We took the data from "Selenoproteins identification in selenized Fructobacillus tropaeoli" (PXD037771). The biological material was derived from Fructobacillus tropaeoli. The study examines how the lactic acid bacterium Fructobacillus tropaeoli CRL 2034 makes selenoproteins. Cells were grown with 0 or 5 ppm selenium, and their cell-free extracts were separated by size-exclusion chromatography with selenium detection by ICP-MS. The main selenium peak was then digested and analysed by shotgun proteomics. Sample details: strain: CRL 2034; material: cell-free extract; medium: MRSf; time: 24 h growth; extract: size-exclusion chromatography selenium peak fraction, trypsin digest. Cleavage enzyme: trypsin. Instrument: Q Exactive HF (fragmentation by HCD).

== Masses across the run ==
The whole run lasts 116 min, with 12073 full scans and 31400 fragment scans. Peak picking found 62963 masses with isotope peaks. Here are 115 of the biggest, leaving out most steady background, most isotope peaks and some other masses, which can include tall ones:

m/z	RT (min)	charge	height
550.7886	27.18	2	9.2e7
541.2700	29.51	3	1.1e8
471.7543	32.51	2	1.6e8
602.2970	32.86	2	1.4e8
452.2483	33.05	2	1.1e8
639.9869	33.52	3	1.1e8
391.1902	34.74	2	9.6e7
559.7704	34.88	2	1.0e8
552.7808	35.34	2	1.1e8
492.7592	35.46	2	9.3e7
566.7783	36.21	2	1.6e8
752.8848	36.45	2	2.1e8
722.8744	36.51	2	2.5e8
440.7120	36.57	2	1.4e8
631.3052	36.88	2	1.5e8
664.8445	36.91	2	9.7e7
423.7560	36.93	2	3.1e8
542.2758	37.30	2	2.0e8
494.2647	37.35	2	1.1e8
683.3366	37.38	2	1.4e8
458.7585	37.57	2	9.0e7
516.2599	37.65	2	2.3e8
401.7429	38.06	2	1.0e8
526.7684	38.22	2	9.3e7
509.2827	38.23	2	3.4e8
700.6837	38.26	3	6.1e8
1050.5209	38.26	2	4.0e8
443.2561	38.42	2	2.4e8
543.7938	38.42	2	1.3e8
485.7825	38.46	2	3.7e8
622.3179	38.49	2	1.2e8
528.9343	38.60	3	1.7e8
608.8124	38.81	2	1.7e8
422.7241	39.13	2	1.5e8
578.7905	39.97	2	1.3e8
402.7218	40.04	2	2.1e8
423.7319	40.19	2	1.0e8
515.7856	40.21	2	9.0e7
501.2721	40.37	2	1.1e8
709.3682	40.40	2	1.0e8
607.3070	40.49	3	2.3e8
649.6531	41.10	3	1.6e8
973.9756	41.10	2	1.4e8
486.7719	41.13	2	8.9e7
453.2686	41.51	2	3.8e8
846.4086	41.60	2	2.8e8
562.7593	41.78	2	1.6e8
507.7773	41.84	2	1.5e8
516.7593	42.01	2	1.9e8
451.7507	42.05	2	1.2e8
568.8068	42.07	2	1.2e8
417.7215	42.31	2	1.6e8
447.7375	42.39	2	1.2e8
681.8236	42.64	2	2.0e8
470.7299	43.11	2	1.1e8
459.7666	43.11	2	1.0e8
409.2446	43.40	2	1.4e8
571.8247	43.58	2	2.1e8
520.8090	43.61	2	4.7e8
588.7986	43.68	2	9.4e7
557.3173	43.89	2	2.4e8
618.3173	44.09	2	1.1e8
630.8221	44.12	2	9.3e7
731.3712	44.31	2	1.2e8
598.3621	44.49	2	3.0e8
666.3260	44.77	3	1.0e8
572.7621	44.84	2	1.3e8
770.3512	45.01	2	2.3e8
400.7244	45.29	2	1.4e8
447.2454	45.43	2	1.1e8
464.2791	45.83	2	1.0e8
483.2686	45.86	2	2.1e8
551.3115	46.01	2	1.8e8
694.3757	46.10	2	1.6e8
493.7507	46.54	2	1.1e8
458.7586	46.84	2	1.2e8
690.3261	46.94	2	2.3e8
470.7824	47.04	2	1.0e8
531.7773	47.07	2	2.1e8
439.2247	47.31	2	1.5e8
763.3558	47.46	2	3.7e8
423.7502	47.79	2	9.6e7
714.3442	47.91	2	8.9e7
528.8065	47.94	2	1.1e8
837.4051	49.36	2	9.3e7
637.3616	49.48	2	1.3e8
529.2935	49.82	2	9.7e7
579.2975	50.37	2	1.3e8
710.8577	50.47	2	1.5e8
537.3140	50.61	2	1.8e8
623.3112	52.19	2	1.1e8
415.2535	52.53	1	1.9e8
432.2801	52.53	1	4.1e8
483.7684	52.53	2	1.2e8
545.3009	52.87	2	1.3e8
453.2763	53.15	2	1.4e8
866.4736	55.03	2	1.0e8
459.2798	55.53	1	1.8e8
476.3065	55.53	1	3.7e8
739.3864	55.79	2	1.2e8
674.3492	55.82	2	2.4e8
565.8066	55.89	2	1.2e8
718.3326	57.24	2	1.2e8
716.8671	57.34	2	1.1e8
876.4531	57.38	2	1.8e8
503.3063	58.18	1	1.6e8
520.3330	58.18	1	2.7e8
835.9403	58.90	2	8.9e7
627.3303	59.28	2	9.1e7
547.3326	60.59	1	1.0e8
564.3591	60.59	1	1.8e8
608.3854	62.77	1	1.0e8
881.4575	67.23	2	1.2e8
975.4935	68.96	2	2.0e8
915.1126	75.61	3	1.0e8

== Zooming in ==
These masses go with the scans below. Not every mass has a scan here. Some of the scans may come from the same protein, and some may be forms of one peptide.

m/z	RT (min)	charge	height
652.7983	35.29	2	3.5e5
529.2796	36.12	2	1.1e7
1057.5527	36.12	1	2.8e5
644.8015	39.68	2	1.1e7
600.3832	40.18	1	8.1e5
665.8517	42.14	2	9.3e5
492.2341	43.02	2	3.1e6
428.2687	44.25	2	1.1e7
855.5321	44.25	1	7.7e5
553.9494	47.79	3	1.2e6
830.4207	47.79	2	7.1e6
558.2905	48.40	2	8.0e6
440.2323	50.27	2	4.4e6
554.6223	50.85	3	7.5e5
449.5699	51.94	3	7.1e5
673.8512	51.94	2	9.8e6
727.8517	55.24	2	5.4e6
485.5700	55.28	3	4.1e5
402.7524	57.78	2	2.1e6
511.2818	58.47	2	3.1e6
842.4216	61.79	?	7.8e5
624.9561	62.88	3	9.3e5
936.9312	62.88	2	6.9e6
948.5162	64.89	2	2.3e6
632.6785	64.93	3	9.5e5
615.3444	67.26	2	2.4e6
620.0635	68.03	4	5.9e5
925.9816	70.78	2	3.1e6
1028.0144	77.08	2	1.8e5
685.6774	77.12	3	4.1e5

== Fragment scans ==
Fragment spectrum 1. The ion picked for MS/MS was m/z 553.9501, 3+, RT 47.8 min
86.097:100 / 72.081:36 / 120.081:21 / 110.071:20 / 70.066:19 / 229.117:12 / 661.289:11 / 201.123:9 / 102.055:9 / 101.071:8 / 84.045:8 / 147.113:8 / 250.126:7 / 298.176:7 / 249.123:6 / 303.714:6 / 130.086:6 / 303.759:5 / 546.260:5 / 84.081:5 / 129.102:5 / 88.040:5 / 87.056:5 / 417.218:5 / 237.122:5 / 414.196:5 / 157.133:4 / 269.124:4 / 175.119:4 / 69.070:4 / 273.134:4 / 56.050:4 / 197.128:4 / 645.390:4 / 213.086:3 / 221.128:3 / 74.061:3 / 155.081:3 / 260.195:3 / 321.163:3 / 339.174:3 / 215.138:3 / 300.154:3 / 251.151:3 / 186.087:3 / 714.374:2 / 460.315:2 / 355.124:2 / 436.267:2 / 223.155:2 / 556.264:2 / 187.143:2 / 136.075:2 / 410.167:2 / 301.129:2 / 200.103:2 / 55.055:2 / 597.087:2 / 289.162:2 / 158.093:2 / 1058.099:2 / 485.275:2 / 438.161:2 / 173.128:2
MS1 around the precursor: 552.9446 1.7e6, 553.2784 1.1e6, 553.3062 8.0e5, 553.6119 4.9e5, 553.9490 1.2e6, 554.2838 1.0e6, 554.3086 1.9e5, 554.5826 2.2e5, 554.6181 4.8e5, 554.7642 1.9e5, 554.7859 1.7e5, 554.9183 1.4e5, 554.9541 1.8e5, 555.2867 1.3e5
Fragment ions: {"immonium P": 70.066, "immonium V": 72.081, "y1^2": 74.061, "immonium E-H2O": 84.045, "immonium K-NH3": 84.081, "immonium L/I": 86.097, "immonium N": 87.056, "immonium Q": 101.071, "immonium E": 102.055, "immonium F": 120.081, "y1-H2O": 129.102, "y1-NH3": 130.086, "y1": 147.113, "int. PG": 155.081, "int. AN-CO": 158.093, "int. AN": 186.087, "a2": 201.123, "b2": 229.117, "y2": 260.195, "int. NPG": 269.124, "b3": 300.154, "b4": 414.196, "y4": 460.315, "y6": 645.390}
Best match: VEANPGNGEFGQTVIK
Assignment confidence: 90%
Protein: GMP synthase [glutamine-hydrolyzing] (guaA, A0ABN9YSB5)

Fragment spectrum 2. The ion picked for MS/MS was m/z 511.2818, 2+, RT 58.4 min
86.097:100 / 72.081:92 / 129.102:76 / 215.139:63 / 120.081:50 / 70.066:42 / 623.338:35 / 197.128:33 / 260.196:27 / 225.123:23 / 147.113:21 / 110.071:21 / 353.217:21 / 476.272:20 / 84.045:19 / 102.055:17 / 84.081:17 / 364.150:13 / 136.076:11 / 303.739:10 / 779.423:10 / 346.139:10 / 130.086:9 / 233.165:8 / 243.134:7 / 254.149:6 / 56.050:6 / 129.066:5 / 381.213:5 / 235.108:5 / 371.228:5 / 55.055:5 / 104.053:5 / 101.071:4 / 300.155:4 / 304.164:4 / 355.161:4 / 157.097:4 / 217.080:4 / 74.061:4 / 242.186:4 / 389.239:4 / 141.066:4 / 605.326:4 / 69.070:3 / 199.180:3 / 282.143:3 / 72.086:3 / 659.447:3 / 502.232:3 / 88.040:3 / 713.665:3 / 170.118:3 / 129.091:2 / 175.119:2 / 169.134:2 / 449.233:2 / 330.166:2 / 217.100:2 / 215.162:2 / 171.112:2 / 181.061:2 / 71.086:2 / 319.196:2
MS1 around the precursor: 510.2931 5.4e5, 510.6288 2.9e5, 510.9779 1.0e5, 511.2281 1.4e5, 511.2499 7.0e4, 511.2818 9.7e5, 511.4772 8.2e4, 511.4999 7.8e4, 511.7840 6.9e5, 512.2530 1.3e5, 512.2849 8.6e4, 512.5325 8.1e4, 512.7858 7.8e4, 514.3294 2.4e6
Fragment ions: {"immonium V": 72.081, "immonium E-H2O": 84.045, "immonium K-NH3": 84.081, "immonium L/I": 86.097, "a1": 102.055, "immonium F": 120.081, "y1-H2O": 129.102, "y1-NH3": 130.086, "y1": 147.113, "int. GV": 157.097, "int. LG": 171.112, "a2": 215.139, "int. SE": 217.080, "b2-H2O": 225.123, "int. FS": 235.108, "y2-H2O": 242.186, "b2": 243.134, "y2": 260.196, "b3-H2O": 282.143, "b3": 300.155, "int. GVF": 304.164, "int. SEL": 330.166, "int. FSE-H2O": 346.139, "int. FSE": 364.150, "y3-H2O": 371.228, "b4-H2O": 381.213, "y3": 389.239, "y4": 476.272, "y5-H2O": 605.326, "y5": 623.338, "y7": 779.423}
Best match: ELGVFSELK
Assignment confidence: 99%
Protein: GMP synthase [glutamine-hydrolyzing] (guaA, A0ABN9YSB5)

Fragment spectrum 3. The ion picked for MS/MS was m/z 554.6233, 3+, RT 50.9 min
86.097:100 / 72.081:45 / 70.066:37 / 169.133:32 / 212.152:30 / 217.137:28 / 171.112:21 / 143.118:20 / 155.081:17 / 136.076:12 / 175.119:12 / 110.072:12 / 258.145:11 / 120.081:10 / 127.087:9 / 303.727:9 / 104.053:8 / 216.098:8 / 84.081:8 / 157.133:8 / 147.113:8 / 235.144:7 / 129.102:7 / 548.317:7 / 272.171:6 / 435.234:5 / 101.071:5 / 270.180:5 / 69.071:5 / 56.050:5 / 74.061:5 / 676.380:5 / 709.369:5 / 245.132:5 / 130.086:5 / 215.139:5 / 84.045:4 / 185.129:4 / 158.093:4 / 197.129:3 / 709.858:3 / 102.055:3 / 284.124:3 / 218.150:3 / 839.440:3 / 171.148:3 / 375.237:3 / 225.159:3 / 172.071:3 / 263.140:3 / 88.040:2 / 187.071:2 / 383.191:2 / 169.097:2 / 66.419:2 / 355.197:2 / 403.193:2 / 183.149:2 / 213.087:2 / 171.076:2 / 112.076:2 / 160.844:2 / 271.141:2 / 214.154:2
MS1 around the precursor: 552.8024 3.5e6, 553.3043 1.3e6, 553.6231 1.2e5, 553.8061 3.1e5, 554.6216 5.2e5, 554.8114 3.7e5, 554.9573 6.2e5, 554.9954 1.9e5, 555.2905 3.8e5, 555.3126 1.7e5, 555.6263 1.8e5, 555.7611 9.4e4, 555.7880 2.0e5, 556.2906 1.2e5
Fragment ions: {"immonium V": 72.081, "immonium T": 74.061, "immonium E-H2O": 84.045, "immonium L/I": 86.097, "immonium D": 88.040, "immonium E": 102.055, "immonium M": 104.053, "y1-NH3": 158.093, "y1": 175.119, "a2": 217.137, "b2": 245.132, "y3": 375.237, "y12^2": 709.369}
Best match: IMGEITEDRLETVR
Assignment confidence: 60%
Protein: GMP synthase [glutamine-hydrolyzing] (guaA, A0ABN9YSB5), if the peptide is right

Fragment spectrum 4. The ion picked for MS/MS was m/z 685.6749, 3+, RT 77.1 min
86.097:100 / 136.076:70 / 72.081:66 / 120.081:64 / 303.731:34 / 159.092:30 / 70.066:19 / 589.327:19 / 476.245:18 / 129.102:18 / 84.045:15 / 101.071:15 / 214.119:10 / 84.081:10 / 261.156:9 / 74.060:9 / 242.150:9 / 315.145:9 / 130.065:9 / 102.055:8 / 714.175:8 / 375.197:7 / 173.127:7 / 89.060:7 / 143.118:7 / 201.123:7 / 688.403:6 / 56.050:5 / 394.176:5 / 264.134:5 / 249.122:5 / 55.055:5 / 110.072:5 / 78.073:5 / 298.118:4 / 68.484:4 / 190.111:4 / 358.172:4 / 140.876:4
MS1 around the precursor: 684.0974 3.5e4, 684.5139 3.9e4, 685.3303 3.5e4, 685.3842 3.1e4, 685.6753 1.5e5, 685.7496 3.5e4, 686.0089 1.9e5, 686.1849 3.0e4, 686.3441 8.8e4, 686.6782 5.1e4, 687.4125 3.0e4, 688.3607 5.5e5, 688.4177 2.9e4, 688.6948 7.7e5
Fragment ions: {"immonium V": 72.081, "y1^2": 74.060, "immonium E-H2O": 84.045, "immonium K-NH3": 84.081, "immonium L/I": 86.097, "a2": 101.071, "immonium E": 102.055, "immonium F": 120.081, "y1-H2O": 129.102, "immonium Y": 136.076, "immonium W": 159.092, "int. TV-CO": 173.127, "int. TV": 201.123, "b3": 242.150, "int. FT": 249.122, "y2": 261.156, "int. WQ": 315.145, "y3-NH3": 358.172, "y3": 375.197, "y4": 476.245, "y5": 589.327, "y6": 688.403}
Best match: AGLEGDVWQYFTVLTNNK
Assignment confidence: 90%
Protein: GMP synthase [glutamine-hydrolyzing] (guaA, A0ABN9YSB5)

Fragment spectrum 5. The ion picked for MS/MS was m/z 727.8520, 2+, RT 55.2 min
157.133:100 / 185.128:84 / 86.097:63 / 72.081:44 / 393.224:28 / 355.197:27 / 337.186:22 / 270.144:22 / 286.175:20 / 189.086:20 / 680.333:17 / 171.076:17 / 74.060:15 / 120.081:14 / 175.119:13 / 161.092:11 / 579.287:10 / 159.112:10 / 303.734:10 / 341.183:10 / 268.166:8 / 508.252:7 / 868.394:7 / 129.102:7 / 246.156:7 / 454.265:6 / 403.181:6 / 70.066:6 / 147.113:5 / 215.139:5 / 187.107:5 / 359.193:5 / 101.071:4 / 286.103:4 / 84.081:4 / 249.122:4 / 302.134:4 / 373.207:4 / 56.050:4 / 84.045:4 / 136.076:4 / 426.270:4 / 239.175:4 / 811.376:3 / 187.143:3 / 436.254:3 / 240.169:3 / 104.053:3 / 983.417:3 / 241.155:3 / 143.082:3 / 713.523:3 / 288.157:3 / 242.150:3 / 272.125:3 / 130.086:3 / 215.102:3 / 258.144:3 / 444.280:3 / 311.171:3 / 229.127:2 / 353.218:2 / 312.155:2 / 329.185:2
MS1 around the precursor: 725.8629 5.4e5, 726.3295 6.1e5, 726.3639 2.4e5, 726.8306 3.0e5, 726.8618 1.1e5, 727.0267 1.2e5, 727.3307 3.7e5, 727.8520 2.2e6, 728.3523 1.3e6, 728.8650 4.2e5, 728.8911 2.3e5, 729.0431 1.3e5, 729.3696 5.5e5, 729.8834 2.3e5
Fragment ions: {"immonium V": 72.081, "immonium T": 74.060, "immonium L/I": 86.097, "immonium M": 104.053, "immonium F": 120.081, "a2": 157.133, "int. SV-CO": 159.112, "int. TS-CO": 161.092, "int. TS-H2O": 171.076, "y1": 175.119, "b2": 185.128, "int. SV": 187.107, "int. IT-CO": 187.143, "int. TS": 189.086, "int. VD": 215.102, "int. IT": 215.139, "y2-NH3": 229.127, "y2": 246.156, "b3-H2O": 268.166, "int. TSV-H2O": 270.144, "int. VDG": 272.125, "b3": 286.175, "int. TSV": 288.157, "int. SVD": 302.134, "b4-H2O": 355.197, "b4": 373.207, "y3": 393.224, "int. TSVD": 403.181, "b5-H2O": 454.265, "y4": 508.252, "y5": 579.287, "y6": 680.333, "y7": 811.376, "y8": 868.394, "y9": 983.417}
Best match: AITSVDGMTADFAR
Assignment confidence: 99%
Protein: GMP synthase [glutamine-hydrolyzing] (guaA, A0ABN9YSB5)

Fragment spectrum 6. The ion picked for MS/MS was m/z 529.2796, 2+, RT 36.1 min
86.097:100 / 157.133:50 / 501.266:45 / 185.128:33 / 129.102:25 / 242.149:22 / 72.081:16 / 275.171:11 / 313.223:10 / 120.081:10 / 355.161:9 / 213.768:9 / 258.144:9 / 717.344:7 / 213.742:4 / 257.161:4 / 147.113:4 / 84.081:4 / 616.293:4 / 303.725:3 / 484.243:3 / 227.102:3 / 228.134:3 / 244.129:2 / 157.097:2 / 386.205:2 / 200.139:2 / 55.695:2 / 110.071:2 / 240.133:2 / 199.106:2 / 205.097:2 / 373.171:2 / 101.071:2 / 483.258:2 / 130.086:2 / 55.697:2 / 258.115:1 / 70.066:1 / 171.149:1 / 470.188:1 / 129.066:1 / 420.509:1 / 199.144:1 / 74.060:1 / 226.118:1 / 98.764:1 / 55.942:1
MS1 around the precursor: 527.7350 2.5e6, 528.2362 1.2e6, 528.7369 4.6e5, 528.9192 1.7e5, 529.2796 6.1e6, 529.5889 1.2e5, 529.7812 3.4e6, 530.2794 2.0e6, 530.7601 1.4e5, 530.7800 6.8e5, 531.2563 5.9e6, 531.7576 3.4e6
Fragment ions: {"immonium P": 70.066, "immonium V": 72.081, "immonium T": 74.060, "immonium K-NH3": 84.081, "immonium L/I": 86.097, "immonium Q": 101.071, "int. AG": 129.066, "y1-H2O": 129.102, "y1-NH3": 130.086, "y1": 147.113, "int. GV": 157.097, "a2": 157.133, "b2": 185.128, "int. PE-CO": 199.106, "int. PE": 227.102, "int. AGV": 228.134, "b3": 242.149, "y2-H2O": 257.161, "y2-NH3": 258.144, "y2": 275.171, "int. PEQ": 355.161, "int. GVTD": 373.171, "y3-H2O": 386.205, "int. DPEQ": 470.188, "y4-H2O": 483.258, "y4-NH3": 484.243, "y4": 501.266, "y5": 616.293, "y6": 717.344}
Best match: LAGVTDPEQK
Assignment confidence: 99%
Protein: GMP synthase [glutamine-hydrolyzing] (guaA, A0ABN9YSB5)

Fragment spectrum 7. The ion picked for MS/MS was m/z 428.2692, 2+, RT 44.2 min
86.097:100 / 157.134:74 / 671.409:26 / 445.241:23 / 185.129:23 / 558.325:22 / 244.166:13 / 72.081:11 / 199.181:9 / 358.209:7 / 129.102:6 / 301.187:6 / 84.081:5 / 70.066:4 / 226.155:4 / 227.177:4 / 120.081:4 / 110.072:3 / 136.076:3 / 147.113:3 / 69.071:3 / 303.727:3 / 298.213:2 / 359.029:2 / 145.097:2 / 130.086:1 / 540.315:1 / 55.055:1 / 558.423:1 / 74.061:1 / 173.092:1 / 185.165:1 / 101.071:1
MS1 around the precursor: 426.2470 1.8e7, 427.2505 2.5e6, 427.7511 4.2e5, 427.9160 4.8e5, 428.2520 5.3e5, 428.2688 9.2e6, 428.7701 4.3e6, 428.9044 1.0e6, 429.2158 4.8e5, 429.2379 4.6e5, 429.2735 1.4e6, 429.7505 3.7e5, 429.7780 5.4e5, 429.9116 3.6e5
Fragment ions: {"immonium P": 70.066, "immonium K-NH3": 84.081, "immonium L/I": 86.097, "y1-H2O": 129.102, "y1-NH3": 130.086, "y1": 147.113, "a2": 157.134, "b2": 185.129, "int. II-CO": 199.181, "y2-H2O": 226.155, "int. II": 227.177, "y2": 244.166, "b3": 298.213, "y3": 301.187, "y4": 358.209, "y5": 445.241, "y6-H2O": 540.315, "y6": 558.325, "y7": 671.409}
Best match: AIILSGGPK
Assignment confidence: 99%
Protein: GMP synthase [glutamine-hydrolyzing] (guaA, A0ABN9YSB5)

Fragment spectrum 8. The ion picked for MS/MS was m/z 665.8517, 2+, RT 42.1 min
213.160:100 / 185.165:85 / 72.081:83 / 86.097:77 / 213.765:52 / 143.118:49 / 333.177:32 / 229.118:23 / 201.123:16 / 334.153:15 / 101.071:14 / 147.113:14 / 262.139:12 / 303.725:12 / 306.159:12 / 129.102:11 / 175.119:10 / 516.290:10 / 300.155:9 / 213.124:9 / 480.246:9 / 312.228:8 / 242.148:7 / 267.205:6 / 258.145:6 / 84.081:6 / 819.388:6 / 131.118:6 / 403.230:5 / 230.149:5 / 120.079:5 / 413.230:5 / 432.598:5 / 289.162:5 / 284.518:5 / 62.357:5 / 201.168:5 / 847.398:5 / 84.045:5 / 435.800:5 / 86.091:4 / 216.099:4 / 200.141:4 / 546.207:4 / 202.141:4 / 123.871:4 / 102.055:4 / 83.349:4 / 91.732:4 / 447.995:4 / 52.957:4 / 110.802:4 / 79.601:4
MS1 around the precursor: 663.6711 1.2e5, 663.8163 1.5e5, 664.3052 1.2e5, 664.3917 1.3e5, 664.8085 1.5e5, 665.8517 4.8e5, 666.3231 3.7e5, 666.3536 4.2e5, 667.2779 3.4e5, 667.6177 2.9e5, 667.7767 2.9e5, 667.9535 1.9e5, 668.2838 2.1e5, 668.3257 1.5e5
Fragment ions: {"immonium V": 72.081, "immonium E-H2O": 84.045, "immonium L/I": 86.097, "immonium E": 102.055, "y1": 175.119, "a2": 185.165, "int. VE-CO": 201.123, "b2": 213.160, "int. VE": 229.118, "y2": 289.162, "int. VEA": 300.155, "b3": 312.228, "y4": 516.290, "y7": 819.388}
Best match: VLVEASTDNINR
Assignment confidence: 98%
Protein: Probable transcriptional regulatory protein FTRO_0012340 (FTRO_0012340, A0A3F3H6B3)

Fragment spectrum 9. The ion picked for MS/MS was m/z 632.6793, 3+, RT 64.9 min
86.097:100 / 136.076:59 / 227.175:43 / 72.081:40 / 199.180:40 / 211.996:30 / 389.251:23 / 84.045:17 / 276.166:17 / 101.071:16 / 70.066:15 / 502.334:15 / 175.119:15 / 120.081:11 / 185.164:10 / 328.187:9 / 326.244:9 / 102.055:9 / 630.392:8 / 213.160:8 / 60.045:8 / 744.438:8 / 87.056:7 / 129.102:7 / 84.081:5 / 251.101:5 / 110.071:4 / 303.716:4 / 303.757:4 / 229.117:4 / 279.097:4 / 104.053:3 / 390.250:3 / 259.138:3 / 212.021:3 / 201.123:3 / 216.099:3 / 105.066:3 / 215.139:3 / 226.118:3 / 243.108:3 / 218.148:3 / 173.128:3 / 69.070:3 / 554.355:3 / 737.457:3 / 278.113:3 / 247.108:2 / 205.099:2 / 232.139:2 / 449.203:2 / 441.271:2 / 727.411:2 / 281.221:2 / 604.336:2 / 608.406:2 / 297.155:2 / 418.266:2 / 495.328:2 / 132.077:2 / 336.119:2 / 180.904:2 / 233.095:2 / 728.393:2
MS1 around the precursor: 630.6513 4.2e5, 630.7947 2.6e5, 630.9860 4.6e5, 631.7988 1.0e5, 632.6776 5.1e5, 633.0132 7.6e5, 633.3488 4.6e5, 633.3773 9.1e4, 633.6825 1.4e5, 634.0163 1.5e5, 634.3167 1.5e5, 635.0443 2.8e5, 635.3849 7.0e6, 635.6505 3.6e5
Fragment ions: {"immonium S": 60.045, "immonium V": 72.081, "immonium Q-NH3": 84.045, "immonium L/I": 86.097, "immonium N": 87.056, "immonium Q": 101.071, "immonium Y": 136.076, "y1": 175.119, "int. LV-CO": 185.164, "a2": 199.180, "int. LD-CO": 201.123, "int. LV": 213.160, "int. IT": 215.139, "int. SQ": 216.099, "b2": 227.175, "int. LD": 229.117, "int. NQ": 243.108, "int. DY-CO": 251.101, "y2-NH3": 259.138, "y2": 276.166, "int. YN": 278.113, "int. DY": 279.097, "b3": 326.244, "int. VLD": 328.187, "int. DYG": 336.119, "y3": 389.251, "int. LVLD": 441.271, "int. LDYG": 449.203, "y4": 502.334, "b5": 554.355, "y5": 630.392, "y6-NH3": 727.411, "y6": 744.438}
Best match: ILVLDYGSQYNQLITR
Assignment confidence: 99%
Protein: GMP synthase [glutamine-hydrolyzing] (guaA, A0ABN9YSB5)

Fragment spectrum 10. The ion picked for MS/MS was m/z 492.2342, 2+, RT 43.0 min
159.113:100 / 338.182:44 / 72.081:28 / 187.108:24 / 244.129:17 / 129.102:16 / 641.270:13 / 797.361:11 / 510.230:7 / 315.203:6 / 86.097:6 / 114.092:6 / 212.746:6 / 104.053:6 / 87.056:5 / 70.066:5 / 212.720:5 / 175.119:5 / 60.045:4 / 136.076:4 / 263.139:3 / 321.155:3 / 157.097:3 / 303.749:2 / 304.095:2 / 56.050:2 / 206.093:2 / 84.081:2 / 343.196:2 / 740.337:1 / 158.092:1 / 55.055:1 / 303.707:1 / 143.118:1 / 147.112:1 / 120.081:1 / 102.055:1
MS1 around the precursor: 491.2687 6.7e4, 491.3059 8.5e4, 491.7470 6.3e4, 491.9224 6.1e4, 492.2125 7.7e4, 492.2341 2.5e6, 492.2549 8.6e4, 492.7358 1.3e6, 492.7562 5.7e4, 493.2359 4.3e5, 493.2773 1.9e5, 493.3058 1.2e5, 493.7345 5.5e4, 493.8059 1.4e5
Fragment ions: {"a1": 60.045, "immonium V": 72.081, "immonium M": 104.053, "int. VG-CO": 129.102, "immonium Y": 136.076, "int. VG": 157.097, "y1-NH3": 158.092, "a2": 159.113, "y1": 175.119, "b2": 187.108, "b3": 244.129, "int. MGD": 304.095, "a4": 315.203, "y2-NH3": 321.155, "y2": 338.182, "b4": 343.196, "y4": 510.230, "y5": 641.270, "y6": 740.337, "y7": 797.361}
Best match: SVGVMGDYR
Assignment confidence: 99%
Protein: GMP synthase [glutamine-hydrolyzing] (guaA, A0ABN9YSB5)

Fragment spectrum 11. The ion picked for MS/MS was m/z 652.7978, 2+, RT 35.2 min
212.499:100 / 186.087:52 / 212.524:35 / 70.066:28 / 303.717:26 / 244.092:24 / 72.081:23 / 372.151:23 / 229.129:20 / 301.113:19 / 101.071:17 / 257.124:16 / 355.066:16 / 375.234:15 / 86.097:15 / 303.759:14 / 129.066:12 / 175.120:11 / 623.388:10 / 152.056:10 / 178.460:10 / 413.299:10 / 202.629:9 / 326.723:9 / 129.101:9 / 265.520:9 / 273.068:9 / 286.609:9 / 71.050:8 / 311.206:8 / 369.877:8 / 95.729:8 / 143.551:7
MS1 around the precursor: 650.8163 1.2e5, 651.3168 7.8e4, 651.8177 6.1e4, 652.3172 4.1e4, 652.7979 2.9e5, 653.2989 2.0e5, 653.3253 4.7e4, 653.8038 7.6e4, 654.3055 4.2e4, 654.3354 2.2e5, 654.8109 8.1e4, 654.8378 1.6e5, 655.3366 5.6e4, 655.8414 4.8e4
Fragment ions: {"immonium P": 70.066, "immonium L/I": 86.097, "a2": 101.071, "b2": 129.066, "y1": 175.120, "b3": 186.087, "a4": 229.129, "int. GAD": 244.092, "b4": 257.124, "int. GGAD": 301.113, "b5": 372.151, "y3": 375.234}
Best match: AGGADPEM[Oxidation]NASLR
Assignment confidence: 99%
Protein: Probable transcriptional regulatory protein FTRO_0012340 (FTRO_0012340, A0A3F3H6B3)

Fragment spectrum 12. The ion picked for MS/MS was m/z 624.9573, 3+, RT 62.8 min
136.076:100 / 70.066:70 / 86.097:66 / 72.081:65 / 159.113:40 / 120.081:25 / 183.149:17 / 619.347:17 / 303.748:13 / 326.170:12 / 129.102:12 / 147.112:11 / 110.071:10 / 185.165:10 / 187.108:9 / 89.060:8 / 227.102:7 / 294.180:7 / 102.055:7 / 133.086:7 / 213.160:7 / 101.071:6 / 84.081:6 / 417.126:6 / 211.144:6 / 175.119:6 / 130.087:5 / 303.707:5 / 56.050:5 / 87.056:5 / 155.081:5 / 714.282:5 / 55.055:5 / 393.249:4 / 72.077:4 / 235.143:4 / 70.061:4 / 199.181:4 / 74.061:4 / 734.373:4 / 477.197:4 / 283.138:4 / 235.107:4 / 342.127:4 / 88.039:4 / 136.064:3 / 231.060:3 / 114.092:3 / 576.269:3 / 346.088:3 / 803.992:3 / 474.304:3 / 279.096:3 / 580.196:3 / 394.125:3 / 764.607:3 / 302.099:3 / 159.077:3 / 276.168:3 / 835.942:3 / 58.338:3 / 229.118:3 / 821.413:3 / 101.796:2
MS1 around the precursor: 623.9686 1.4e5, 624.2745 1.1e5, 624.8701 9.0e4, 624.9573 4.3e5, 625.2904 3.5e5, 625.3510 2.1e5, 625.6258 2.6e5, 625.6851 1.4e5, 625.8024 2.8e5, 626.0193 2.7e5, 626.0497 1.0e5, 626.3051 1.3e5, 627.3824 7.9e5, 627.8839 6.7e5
Fragment ions: {"immonium P": 70.066, "immonium V": 72.081, "y1^2": 74.061, "immonium K-NH3": 84.081, "immonium L/I": 86.097, "immonium D": 88.039, "immonium E": 102.055, "immonium F": 120.081, "y1-H2O": 129.102, "y1-NH3": 130.087, "immonium Y": 136.076, "y1": 147.112, "a2": 159.113, "int. PI-CO": 183.149, "b2": 187.108, "int. PI": 211.144, "int. PE": 227.102, "int. ID": 229.118, "int. DD": 231.060, "int. AY": 235.107, "y2-H2O": 276.168, "int. YD": 279.096, "y2": 294.180, "int. DDA": 302.099, "int. PID": 326.170, "int. DPE": 342.127, "int. DDD": 346.088, "y3": 393.249, "int. YDD": 394.125, "int. DDDA": 417.126, "y5": 619.347, "y6": 734.373}
Best match: SVYDDDAYPIDPEVFK
Assignment confidence: 90%
Protein: GMP synthase [glutamine-hydrolyzing] (guaA, A0ABN9YSB5)

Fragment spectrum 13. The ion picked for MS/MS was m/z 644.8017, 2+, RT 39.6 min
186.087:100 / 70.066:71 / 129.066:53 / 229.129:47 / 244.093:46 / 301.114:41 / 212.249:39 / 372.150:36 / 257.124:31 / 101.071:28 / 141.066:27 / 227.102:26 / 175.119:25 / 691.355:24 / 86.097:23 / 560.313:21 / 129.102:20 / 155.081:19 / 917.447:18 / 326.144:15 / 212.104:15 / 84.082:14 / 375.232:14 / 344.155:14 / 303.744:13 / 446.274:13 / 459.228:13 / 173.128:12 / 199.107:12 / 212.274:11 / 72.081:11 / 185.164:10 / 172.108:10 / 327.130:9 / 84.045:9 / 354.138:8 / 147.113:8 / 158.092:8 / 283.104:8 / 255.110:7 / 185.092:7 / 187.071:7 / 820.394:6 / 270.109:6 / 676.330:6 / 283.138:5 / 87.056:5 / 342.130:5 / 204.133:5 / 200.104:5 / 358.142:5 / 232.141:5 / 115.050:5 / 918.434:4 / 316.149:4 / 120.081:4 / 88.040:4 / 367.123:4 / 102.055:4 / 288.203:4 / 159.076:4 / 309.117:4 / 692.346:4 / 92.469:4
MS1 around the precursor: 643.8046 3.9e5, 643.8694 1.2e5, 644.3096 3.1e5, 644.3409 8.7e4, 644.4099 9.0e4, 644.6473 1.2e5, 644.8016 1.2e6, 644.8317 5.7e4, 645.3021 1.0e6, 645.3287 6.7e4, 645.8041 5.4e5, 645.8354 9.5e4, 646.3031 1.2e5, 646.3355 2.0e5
Relative to scan 11, the neutral mass is about 15.99 Da lighter. The peaks in common include that scan's b2, b3, b4, b5, y1 and y3.
Fragment ions: {"immonium P": 70.066, "immonium E-H2O": 84.045, "immonium L/I": 86.097, "immonium N": 87.056, "immonium D": 88.040, "a2": 101.071, "immonium E": 102.055, "int. GG": 115.050, "b2": 129.066, "int. AS-H2O": 141.066, "a3": 158.092, "int. AS": 159.076, "y1": 175.119, "b3": 186.087, "int. AD": 187.071, "int. PE-CO": 199.107, "int. PE": 227.102, "a4": 229.129, "int. GAD": 244.093, "b4": 257.124, "y2": 288.203, "int. GGAD": 301.114, "int. DPE": 342.130, "a5": 344.155, "b5-H2O": 354.138, "int. PEM": 358.142, "b5": 372.150, "y3": 375.232, "y4": 446.274, "y8^2": 459.228, "y5": 560.313, "y6": 691.355, "y7": 820.394, "y8": 917.447}
Best match: AGGADPEMNASLR
Assignment confidence: 99%
Protein: Probable transcriptional regulatory protein FTRO_0012340 (FTRO_0012340, A0A3F3H6B3)

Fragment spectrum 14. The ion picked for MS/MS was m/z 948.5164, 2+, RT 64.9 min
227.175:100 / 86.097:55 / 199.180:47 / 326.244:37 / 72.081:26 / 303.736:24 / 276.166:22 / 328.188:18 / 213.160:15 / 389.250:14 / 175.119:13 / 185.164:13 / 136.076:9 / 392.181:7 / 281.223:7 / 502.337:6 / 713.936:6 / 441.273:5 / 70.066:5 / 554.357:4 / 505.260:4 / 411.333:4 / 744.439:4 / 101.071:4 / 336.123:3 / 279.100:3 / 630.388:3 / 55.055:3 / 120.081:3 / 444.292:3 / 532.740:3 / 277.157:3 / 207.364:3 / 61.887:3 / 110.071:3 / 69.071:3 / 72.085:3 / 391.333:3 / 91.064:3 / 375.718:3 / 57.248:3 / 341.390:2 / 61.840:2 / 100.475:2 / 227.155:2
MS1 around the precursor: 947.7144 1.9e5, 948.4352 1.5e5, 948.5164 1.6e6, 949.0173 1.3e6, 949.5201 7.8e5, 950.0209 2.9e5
The same neutral mass as scan 9, in a different charge state and at about the same time. Recurring here: scan 9's b3, b5, y1, y2, y3, y4, y5 and y6.
Fragment ions: {"immonium V": 72.081, "immonium L/I": 86.097, "immonium Q": 101.071, "immonium Y": 136.076, "y1": 175.119, "int. LV-CO": 185.164, "a2": 199.180, "int. LV": 213.160, "b2": 227.175, "y2": 276.166, "int. DY": 279.100, "b3": 326.244, "int. VLD": 328.188, "y3": 389.250, "int. LDY": 392.181, "int. LVLD": 441.273, "y4": 502.337, "b5": 554.357, "y5": 630.388, "y6": 744.439}
Best match: ILVLDYGSQYNQLITR
Assignment confidence: 99%
Protein: GMP synthase [glutamine-hydrolyzing] (guaA, A0ABN9YSB5)

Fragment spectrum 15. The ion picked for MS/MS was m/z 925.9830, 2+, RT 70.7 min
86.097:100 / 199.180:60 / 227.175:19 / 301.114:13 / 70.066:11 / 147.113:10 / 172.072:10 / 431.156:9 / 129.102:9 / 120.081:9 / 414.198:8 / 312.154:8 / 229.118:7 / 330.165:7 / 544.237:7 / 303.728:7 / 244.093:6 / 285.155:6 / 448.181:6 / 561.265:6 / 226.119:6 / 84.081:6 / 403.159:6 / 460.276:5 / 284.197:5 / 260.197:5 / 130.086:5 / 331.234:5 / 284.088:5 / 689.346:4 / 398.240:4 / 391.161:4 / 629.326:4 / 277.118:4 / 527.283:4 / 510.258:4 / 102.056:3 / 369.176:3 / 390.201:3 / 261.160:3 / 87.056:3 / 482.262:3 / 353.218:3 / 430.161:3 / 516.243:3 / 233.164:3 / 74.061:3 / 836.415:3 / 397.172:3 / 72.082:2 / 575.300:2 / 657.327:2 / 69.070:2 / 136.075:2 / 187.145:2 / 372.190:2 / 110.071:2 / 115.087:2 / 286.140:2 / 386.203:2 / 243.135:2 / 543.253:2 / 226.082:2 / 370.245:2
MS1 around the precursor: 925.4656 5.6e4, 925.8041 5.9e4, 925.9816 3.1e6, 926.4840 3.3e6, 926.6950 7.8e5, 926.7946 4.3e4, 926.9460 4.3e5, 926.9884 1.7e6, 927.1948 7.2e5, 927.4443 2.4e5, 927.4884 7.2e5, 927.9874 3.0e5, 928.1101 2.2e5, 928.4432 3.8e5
Fragment ions: {"immonium V": 72.082, "immonium K-NH3": 84.081, "immonium L/I": 86.097, "immonium N": 87.056, "immonium E": 102.056, "immonium F": 120.081, "y1-H2O": 129.102, "y1-NH3": 130.086, "y1": 147.113, "int. GN": 172.072, "a2": 199.180, "int. NE-H2O": 226.082, "b2": 227.175, "int. EV": 229.118, "int. FI-CO": 233.164, "int. IE": 243.135, "int. NE": 244.093, "y2": 260.197, "int. FI": 261.160, "int. EF": 277.118, "b3": 284.197, "int. IGN": 285.155, "int. GNE": 301.114, "y3": 331.234, "a4": 370.245, "int. EFI-H2O": 372.190, "int. EFI": 390.201, "int. NEF": 391.161, "b4": 398.240, "int. IGNE": 414.198, "int. GNEF": 448.181, "y4": 460.276, "b5-NH3": 510.258, "b5": 527.283, "y5": 575.300, "b6-NH3": 657.327, "y6": 689.346, "y7": 836.415}
Best match: IIGNEFIEVFNDEAIK
Assignment confidence: 99%
Protein: GMP synthase [glutamine-hydrolyzing] (guaA, A0ABN9YSB5)

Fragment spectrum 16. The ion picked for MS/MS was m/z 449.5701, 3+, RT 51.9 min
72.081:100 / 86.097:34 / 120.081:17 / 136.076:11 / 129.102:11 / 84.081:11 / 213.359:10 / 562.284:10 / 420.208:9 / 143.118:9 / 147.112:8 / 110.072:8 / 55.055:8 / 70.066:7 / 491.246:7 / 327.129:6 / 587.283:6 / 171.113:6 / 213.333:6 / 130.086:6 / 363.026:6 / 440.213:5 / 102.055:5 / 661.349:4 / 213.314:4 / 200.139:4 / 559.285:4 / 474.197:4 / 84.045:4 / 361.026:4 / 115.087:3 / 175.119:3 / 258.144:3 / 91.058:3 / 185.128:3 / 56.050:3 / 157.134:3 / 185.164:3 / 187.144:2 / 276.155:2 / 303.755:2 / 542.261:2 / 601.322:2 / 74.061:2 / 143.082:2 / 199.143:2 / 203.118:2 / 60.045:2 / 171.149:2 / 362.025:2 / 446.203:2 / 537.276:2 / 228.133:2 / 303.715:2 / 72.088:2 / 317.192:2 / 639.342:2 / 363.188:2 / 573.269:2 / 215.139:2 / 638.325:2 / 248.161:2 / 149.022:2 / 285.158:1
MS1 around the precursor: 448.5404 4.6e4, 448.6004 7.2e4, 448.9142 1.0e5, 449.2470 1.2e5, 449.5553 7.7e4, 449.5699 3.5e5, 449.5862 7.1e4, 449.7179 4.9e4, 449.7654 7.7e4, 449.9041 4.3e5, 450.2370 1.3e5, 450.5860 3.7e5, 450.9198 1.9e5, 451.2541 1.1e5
Fragment ions: {"immonium S": 60.045, "immonium P": 70.066, "immonium V": 72.081, "y1^2": 74.061, "immonium E-H2O": 84.045, "immonium K-NH3": 84.081, "immonium L/I": 86.097, "immonium E": 102.055, "int. AA-CO": 115.087, "immonium F": 120.081, "y1-H2O": 129.102, "y1-NH3": 130.086, "int. AA": 143.082, "int. VA-CO": 143.118, "y1": 147.112, "int. VA": 171.113, "int. VV-CO": 171.149, "int. VV": 199.143, "y2-H2O": 258.144, "y2": 276.155, "int. PDN": 327.129, "y3": 363.188, "y4": 420.208, "b4": 440.213, "int. PDNF": 474.197, "y5": 491.246, "a5": 559.285, "y6": 562.284, "int. PDNFV": 573.269, "b5": 587.283, "y7": 661.349}
Best match: LPDNFVVAAGSEK
Assignment confidence: 99%
Protein: GMP synthase [glutamine-hydrolyzing] (guaA, A0ABN9YSB5)

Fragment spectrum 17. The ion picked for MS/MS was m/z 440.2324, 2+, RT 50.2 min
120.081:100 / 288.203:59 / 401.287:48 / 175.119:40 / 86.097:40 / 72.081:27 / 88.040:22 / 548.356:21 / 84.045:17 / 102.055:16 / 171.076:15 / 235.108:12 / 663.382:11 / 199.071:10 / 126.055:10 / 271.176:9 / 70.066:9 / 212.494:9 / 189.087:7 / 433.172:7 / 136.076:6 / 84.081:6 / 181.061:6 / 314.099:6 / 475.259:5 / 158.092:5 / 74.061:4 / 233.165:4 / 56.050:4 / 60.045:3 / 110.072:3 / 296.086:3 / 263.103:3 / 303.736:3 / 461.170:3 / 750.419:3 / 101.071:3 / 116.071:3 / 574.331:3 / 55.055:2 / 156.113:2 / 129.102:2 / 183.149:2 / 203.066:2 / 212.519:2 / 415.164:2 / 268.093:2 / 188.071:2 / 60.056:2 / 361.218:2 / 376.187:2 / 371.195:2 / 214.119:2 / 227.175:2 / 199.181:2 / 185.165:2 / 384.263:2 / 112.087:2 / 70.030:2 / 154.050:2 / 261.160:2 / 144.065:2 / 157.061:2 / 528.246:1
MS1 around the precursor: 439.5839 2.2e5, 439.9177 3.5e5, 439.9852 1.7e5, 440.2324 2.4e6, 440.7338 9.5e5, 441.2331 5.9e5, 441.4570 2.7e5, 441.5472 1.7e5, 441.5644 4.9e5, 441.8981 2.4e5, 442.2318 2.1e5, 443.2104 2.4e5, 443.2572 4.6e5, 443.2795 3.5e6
Fragment ions: {"immonium S": 60.045, "immonium E-H2O": 84.045, "immonium L/I": 86.097, "immonium D": 88.040, "a1": 102.055, "immonium R-NH3": 112.087, "immonium F": 120.081, "y1-NH3": 158.092, "y1": 175.119, "a2": 189.087, "b2-H2O": 199.071, "int. IL-CO": 199.181, "int. SD": 203.066, "int. IL": 227.175, "int. FI-CO": 233.165, "int. DF-CO": 235.108, "int. FI": 261.160, "int. DF": 263.103, "y2-NH3": 271.176, "y2": 288.203, "b3-H2O": 314.099, "int. DFI": 376.187, "y3-NH3": 384.263, "y3": 401.287, "b4-H2O": 461.170, "y4": 548.356, "y5": 663.382, "y6": 750.419}
Best match: ESDFILR
Assignment confidence: 99%
Protein: GMP synthase [glutamine-hydrolyzing] (guaA, A0ABN9YSB5)

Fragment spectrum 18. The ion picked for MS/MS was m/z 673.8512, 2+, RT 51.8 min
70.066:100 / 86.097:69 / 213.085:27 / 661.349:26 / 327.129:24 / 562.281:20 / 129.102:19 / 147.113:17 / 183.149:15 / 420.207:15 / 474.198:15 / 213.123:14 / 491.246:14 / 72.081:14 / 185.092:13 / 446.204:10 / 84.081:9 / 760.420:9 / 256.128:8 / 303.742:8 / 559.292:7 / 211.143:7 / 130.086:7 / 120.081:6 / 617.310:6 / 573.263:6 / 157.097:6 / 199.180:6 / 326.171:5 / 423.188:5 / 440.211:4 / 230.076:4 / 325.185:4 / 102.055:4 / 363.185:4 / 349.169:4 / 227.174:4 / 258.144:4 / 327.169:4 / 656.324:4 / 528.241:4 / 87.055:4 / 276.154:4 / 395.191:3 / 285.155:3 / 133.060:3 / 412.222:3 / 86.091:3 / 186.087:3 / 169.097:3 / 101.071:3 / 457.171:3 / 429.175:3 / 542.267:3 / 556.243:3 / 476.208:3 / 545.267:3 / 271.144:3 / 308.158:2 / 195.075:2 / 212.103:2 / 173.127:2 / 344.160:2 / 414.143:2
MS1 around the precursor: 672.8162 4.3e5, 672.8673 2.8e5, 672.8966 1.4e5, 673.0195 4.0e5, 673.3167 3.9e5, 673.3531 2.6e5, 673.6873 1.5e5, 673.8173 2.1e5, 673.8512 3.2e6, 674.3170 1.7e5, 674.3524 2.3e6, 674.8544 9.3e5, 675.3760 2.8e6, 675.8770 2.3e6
The same neutral mass as scan 16, in a different charge state and at about the same time. The peaks in common include that scan's b4, y1, y2, y3, y4, y5, y6 and y7.
Fragment ions: {"immonium P": 70.066, "immonium V": 72.081, "immonium K-NH3": 84.081, "immonium L/I": 86.097, "immonium N": 87.055, "immonium E": 102.055, "immonium F": 120.081, "y1-H2O": 129.102, "y1-NH3": 130.086, "y1": 147.113, "a2": 183.149, "int. PD-CO": 185.092, "b2": 211.143, "int. PD": 213.085, "int. DN": 230.076, "y2-H2O": 258.144, "y2": 276.154, "b3-H2O": 308.158, "b3": 326.171, "int. PDN": 327.129, "y3": 363.185, "y4": 420.207, "b4-NH3": 423.188, "b4": 440.211, "int. PDNF": 474.198, "y5": 491.246, "y6": 562.281, "int. PDNFV": 573.263, "y12^2": 617.310, "y7": 661.349, "y8": 760.420}
Best match: LPDNFVVAAGSEK
Assignment confidence: 99%
Protein: GMP synthase [glutamine-hydrolyzing] (guaA, A0ABN9YSB5)

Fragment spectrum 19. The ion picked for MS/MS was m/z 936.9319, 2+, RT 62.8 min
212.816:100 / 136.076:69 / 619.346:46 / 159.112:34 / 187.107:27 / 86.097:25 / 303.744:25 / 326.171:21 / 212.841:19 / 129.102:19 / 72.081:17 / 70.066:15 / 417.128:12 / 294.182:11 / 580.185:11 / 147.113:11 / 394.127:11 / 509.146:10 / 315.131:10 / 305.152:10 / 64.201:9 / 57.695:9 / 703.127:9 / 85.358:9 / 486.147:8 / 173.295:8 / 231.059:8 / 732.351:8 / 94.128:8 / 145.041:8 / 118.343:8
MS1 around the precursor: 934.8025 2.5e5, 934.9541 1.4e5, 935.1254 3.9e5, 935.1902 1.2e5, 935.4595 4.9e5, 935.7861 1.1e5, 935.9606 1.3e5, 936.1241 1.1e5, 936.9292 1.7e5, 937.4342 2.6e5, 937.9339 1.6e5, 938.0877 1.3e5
The same neutral mass as scan 12, at another charge and at about the same time. Shared peaks include scan 12's b2, y1, y2 and y5.
Fragment ions: {"immonium P": 70.066, "immonium V": 72.081, "immonium L/I": 86.097, "y1-H2O": 129.102, "immonium Y": 136.076, "y1": 147.113, "a2": 159.112, "b2": 187.107, "y2": 294.182, "int. PID": 326.171, "int. YDD": 394.127, "int. DDDA": 417.128, "y5": 619.346}
Best match: SVYDDDAYPIDPEVFK
Assignment confidence: 90%
Protein: GMP synthase [glutamine-hydrolyzing] (guaA, A0ABN9YSB5)

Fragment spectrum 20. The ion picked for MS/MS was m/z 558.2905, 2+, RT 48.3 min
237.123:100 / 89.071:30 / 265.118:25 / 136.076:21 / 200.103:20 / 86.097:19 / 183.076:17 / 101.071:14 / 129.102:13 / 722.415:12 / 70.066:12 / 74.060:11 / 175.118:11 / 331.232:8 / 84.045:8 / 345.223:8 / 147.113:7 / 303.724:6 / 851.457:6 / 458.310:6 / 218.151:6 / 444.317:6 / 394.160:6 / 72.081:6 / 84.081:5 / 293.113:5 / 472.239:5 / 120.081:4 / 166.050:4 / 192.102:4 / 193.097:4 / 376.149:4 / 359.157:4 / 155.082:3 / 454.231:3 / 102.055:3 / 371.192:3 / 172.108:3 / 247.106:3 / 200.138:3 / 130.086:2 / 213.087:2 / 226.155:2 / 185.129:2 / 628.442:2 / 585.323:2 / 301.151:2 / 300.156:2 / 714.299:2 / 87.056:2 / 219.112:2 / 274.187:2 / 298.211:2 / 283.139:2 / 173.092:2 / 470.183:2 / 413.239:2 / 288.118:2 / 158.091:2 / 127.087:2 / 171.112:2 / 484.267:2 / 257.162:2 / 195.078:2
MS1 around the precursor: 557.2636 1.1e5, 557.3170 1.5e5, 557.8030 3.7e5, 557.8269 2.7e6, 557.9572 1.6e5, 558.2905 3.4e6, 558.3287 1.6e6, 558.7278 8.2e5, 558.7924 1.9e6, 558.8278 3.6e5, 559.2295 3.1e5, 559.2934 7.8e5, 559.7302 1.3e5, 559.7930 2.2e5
Fragment ions: {"immonium V": 72.081, "a1": 74.060, "immonium E-H2O": 84.045, "immonium L/I": 86.097, "immonium E": 102.055, "immonium Y": 136.076, "y1-NH3": 158.091, "int. AV": 171.112, "y1": 175.118, "int. IA": 185.129, "a2": 237.123, "b2-H2O": 247.106, "y2-NH3": 257.162, "b2": 265.118, "y2": 274.187, "int. YE": 293.113, "y3": 345.223, "b3-H2O": 376.149, "b3": 394.160, "y4": 458.310, "y6": 722.415, "y7": 851.457}
Best match: TYEYTIAVR
Assignment confidence: 99%
Protein: GMP synthase [glutamine-hydrolyzing] (guaA, A0ABN9YSB5)

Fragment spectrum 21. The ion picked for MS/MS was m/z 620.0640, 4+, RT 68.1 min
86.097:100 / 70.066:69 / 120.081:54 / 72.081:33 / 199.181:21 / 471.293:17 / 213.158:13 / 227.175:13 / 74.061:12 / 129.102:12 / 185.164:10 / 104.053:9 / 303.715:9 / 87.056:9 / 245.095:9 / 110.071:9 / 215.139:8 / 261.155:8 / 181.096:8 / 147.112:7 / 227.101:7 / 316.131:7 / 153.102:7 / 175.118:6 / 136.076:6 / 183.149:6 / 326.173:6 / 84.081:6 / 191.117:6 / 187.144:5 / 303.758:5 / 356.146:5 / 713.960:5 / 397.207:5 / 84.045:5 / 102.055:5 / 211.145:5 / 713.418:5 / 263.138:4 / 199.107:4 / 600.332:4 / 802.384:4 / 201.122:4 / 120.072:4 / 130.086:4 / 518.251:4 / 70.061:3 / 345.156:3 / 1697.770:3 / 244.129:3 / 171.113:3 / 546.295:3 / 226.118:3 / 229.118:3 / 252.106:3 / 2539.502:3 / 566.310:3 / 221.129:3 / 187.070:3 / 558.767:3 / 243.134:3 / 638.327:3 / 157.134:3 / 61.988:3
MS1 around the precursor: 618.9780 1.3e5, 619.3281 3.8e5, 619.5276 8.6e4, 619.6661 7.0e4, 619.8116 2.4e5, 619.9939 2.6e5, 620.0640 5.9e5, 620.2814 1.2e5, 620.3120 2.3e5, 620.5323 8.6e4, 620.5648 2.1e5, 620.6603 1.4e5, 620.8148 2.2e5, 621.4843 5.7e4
Fragment ions: {"immonium P": 70.066, "immonium V": 72.081, "y1^2": 74.061, "immonium E-H2O": 84.045, "immonium K-NH3": 84.081, "immonium L/I": 86.097, "immonium N": 87.056, "immonium E": 102.055, "immonium M": 104.053, "immonium H": 110.071, "immonium F": 120.081, "y1-H2O": 129.102, "y1-NH3": 130.086, "y1": 147.112, "int. GL": 171.113, "int. LP-CO": 183.149, "int. TL-CO": 187.144, "int. PE-CO": 199.107, "int. LI-CO": 199.181, "int. LP": 211.145, "int. TL": 215.139, "int. PE": 227.101, "int. LI": 227.175, "int. IE": 243.134, "y2-NH3": 244.129, "int. HN": 252.106, "y2": 261.155, "b7^2": 345.156, "int. PEE": 356.146, "int. GLPE": 397.207, "y4": 471.293, "y5": 600.332, "y6": 713.418, "b8": 802.384}
Best match: SHHNVGGLPEEMNFTLIEPLNK via the M+1 peak
Assignment confidence: 90%
Protein: GMP synthase [glutamine-hydrolyzing] (guaA, A0ABN9YSB5)

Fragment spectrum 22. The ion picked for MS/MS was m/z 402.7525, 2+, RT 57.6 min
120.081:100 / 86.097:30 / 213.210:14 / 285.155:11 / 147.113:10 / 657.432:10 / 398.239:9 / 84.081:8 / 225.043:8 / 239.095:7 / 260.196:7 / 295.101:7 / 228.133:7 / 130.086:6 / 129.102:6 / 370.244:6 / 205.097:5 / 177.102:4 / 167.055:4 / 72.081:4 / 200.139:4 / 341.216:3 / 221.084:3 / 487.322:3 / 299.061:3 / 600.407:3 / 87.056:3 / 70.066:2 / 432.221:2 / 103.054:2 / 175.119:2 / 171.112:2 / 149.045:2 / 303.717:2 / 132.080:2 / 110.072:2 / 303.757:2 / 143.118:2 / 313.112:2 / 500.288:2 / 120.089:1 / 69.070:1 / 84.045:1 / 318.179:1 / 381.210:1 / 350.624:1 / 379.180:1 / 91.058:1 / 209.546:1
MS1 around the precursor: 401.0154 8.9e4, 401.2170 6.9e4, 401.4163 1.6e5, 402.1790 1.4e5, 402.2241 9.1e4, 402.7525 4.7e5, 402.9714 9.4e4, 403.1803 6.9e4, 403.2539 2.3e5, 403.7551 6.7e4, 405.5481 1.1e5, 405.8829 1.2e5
Fragment ions: {"immonium K-NH3": 84.081, "immonium L/I": 86.097, "immonium N": 87.056, "immonium F": 120.081, "y1-H2O": 129.102, "y1-NH3": 130.086, "int. GL-CO": 143.118, "y1": 147.113, "int. GL": 171.112, "a2": 177.102, "int. LN-CO": 200.139, "b2": 205.097, "int. LN": 228.133, "y2": 260.196, "int. GLN": 285.155, "b3": 318.179, "int. LNI": 341.216, "int. GLNI": 398.239, "b4": 432.221, "y4": 487.322, "y5": 600.407, "y6": 657.432}
Best match: FGLNIIK
Assignment confidence: 99%
Protein: GMP synthase [glutamine-hydrolyzing] (guaA, A0ABN9YSB5)

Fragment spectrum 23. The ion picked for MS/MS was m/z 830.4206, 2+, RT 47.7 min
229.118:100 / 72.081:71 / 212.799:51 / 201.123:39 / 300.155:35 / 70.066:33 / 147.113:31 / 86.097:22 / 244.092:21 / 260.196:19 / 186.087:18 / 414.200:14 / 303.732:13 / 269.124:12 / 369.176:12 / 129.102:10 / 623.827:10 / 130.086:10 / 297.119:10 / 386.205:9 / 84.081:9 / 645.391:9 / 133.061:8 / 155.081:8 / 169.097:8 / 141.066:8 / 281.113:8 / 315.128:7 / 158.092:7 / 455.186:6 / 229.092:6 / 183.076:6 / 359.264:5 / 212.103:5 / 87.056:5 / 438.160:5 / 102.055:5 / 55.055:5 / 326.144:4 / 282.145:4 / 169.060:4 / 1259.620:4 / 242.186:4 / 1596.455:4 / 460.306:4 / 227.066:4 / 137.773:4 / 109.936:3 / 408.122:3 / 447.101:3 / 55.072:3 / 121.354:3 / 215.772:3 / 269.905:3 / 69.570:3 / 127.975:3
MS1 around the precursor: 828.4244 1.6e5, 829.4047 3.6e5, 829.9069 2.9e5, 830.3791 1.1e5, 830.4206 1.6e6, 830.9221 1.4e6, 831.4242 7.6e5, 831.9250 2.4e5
Same neutral mass as scan 1, at another charge and at about the same time. The peaks in common include that scan's b2, b3, b4, y1, y2, y4 and y6.
Fragment ions: {"immonium P": 70.066, "immonium V": 72.081, "immonium K-NH3": 84.081, "immonium L/I": 86.097, "immonium N": 87.056, "immonium E": 102.055, "y1-H2O": 129.102, "y1-NH3": 130.086, "y1": 147.113, "int. PG": 155.081, "int. AN-CO": 158.092, "int. AN": 186.087, "a2": 201.123, "int. NP": 212.103, "int. GNG": 229.092, "b2": 229.118, "y2-H2O": 242.186, "y2": 260.196, "int. NPG": 269.124, "b3-H2O": 282.145, "int. EAN-H2O": 297.119, "b3": 300.155, "int. EAN": 315.128, "int. PGNG": 326.144, "y3": 359.264, "a4": 386.205, "b4": 414.200, "int. PGNGE": 455.186, "y4": 460.306, "y12^2": 623.827, "y6": 645.391}
Best match: VEANPGNGEFGQTVIK
Assignment confidence: 99%
Protein: GMP synthase [glutamine-hydrolyzing] (guaA, A0ABN9YSB5)

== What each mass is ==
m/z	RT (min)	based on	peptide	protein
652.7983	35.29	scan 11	AGGADPEM[Oxidation]NASLR	Probable transcriptional regulatory protein FTRO_0012340 (A0A3F3H6B3)
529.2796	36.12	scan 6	LAGVTDPEQK	guaA
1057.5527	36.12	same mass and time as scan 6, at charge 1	LAGVTDPEQK	guaA
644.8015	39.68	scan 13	AGGADPEMNASLR	Probable transcriptional regulatory protein FTRO_0012340 (A0A3F3H6B3)
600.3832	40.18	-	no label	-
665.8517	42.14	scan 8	VLVEASTDNINR	Probable transcriptional regulatory protein FTRO_0012340 (A0A3F3H6B3)
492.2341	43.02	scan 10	SVGVMGDYR	guaA
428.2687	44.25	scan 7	AIILSGGPK	guaA
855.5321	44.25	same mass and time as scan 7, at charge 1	AIILSGGPK	guaA
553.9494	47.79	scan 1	VEANPGNGEFGQTVIK	guaA
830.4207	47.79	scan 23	VEANPGNGEFGQTVIK	guaA
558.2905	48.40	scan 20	TYEYTIAVR	guaA
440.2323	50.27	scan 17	ESDFILR	guaA
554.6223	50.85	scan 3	IMGEITEDRLETVR (uncertain)	guaA, if the peptide is right
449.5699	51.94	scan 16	LPDNFVVAAGSEK	guaA
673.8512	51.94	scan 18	LPDNFVVAAGSEK	guaA
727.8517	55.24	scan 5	AITSVDGMTADFAR	guaA
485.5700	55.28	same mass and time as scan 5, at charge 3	AITSVDGMTADFAR	guaA
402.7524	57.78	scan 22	FGLNIIK	guaA
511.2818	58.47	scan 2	ELGVFSELK	guaA
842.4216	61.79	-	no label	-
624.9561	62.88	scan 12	SVYDDDAYPIDPEVFK	guaA
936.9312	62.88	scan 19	SVYDDDAYPIDPEVFK	guaA
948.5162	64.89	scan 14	ILVLDYGSQYNQLITR	guaA
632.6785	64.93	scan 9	ILVLDYGSQYNQLITR	guaA
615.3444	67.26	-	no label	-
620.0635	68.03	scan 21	SHHNVGGLPEEMNFTLIEPLNK via the M+1 peak	guaA
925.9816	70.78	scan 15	IIGNEFIEVFNDEAIK	guaA
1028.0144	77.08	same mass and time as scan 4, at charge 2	AGLEGDVWQYFTVLTNNK	guaA
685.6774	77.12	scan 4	AGLEGDVWQYFTVLTNNK	guaA

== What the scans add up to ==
- Scans 1, 2, 4, 5, 6, 7, 9, 10, 12, 14, 15, 16, 17, 18, 19, 20, 21, 22 and 23: 15 peptides of GMP synthase [glutamine-hydrolyzing] (guaA, A0ABN9YSB5). These scans cover residues 8-23, 27-35, 51-75, 98-113, 141-153, 272-278, 289-298, 301-316, 345-366, 414-420 and 426-475 of its 513 residues. Scan 3 may belong here too.
- Scans 8, 11 and 13: 2 peptides of Probable transcriptional regulatory protein FTRO_0012340 (FTRO_0012340, A0A3F3H6B3). These scans cover residues 38-50 and 96-107 of its 241 residues.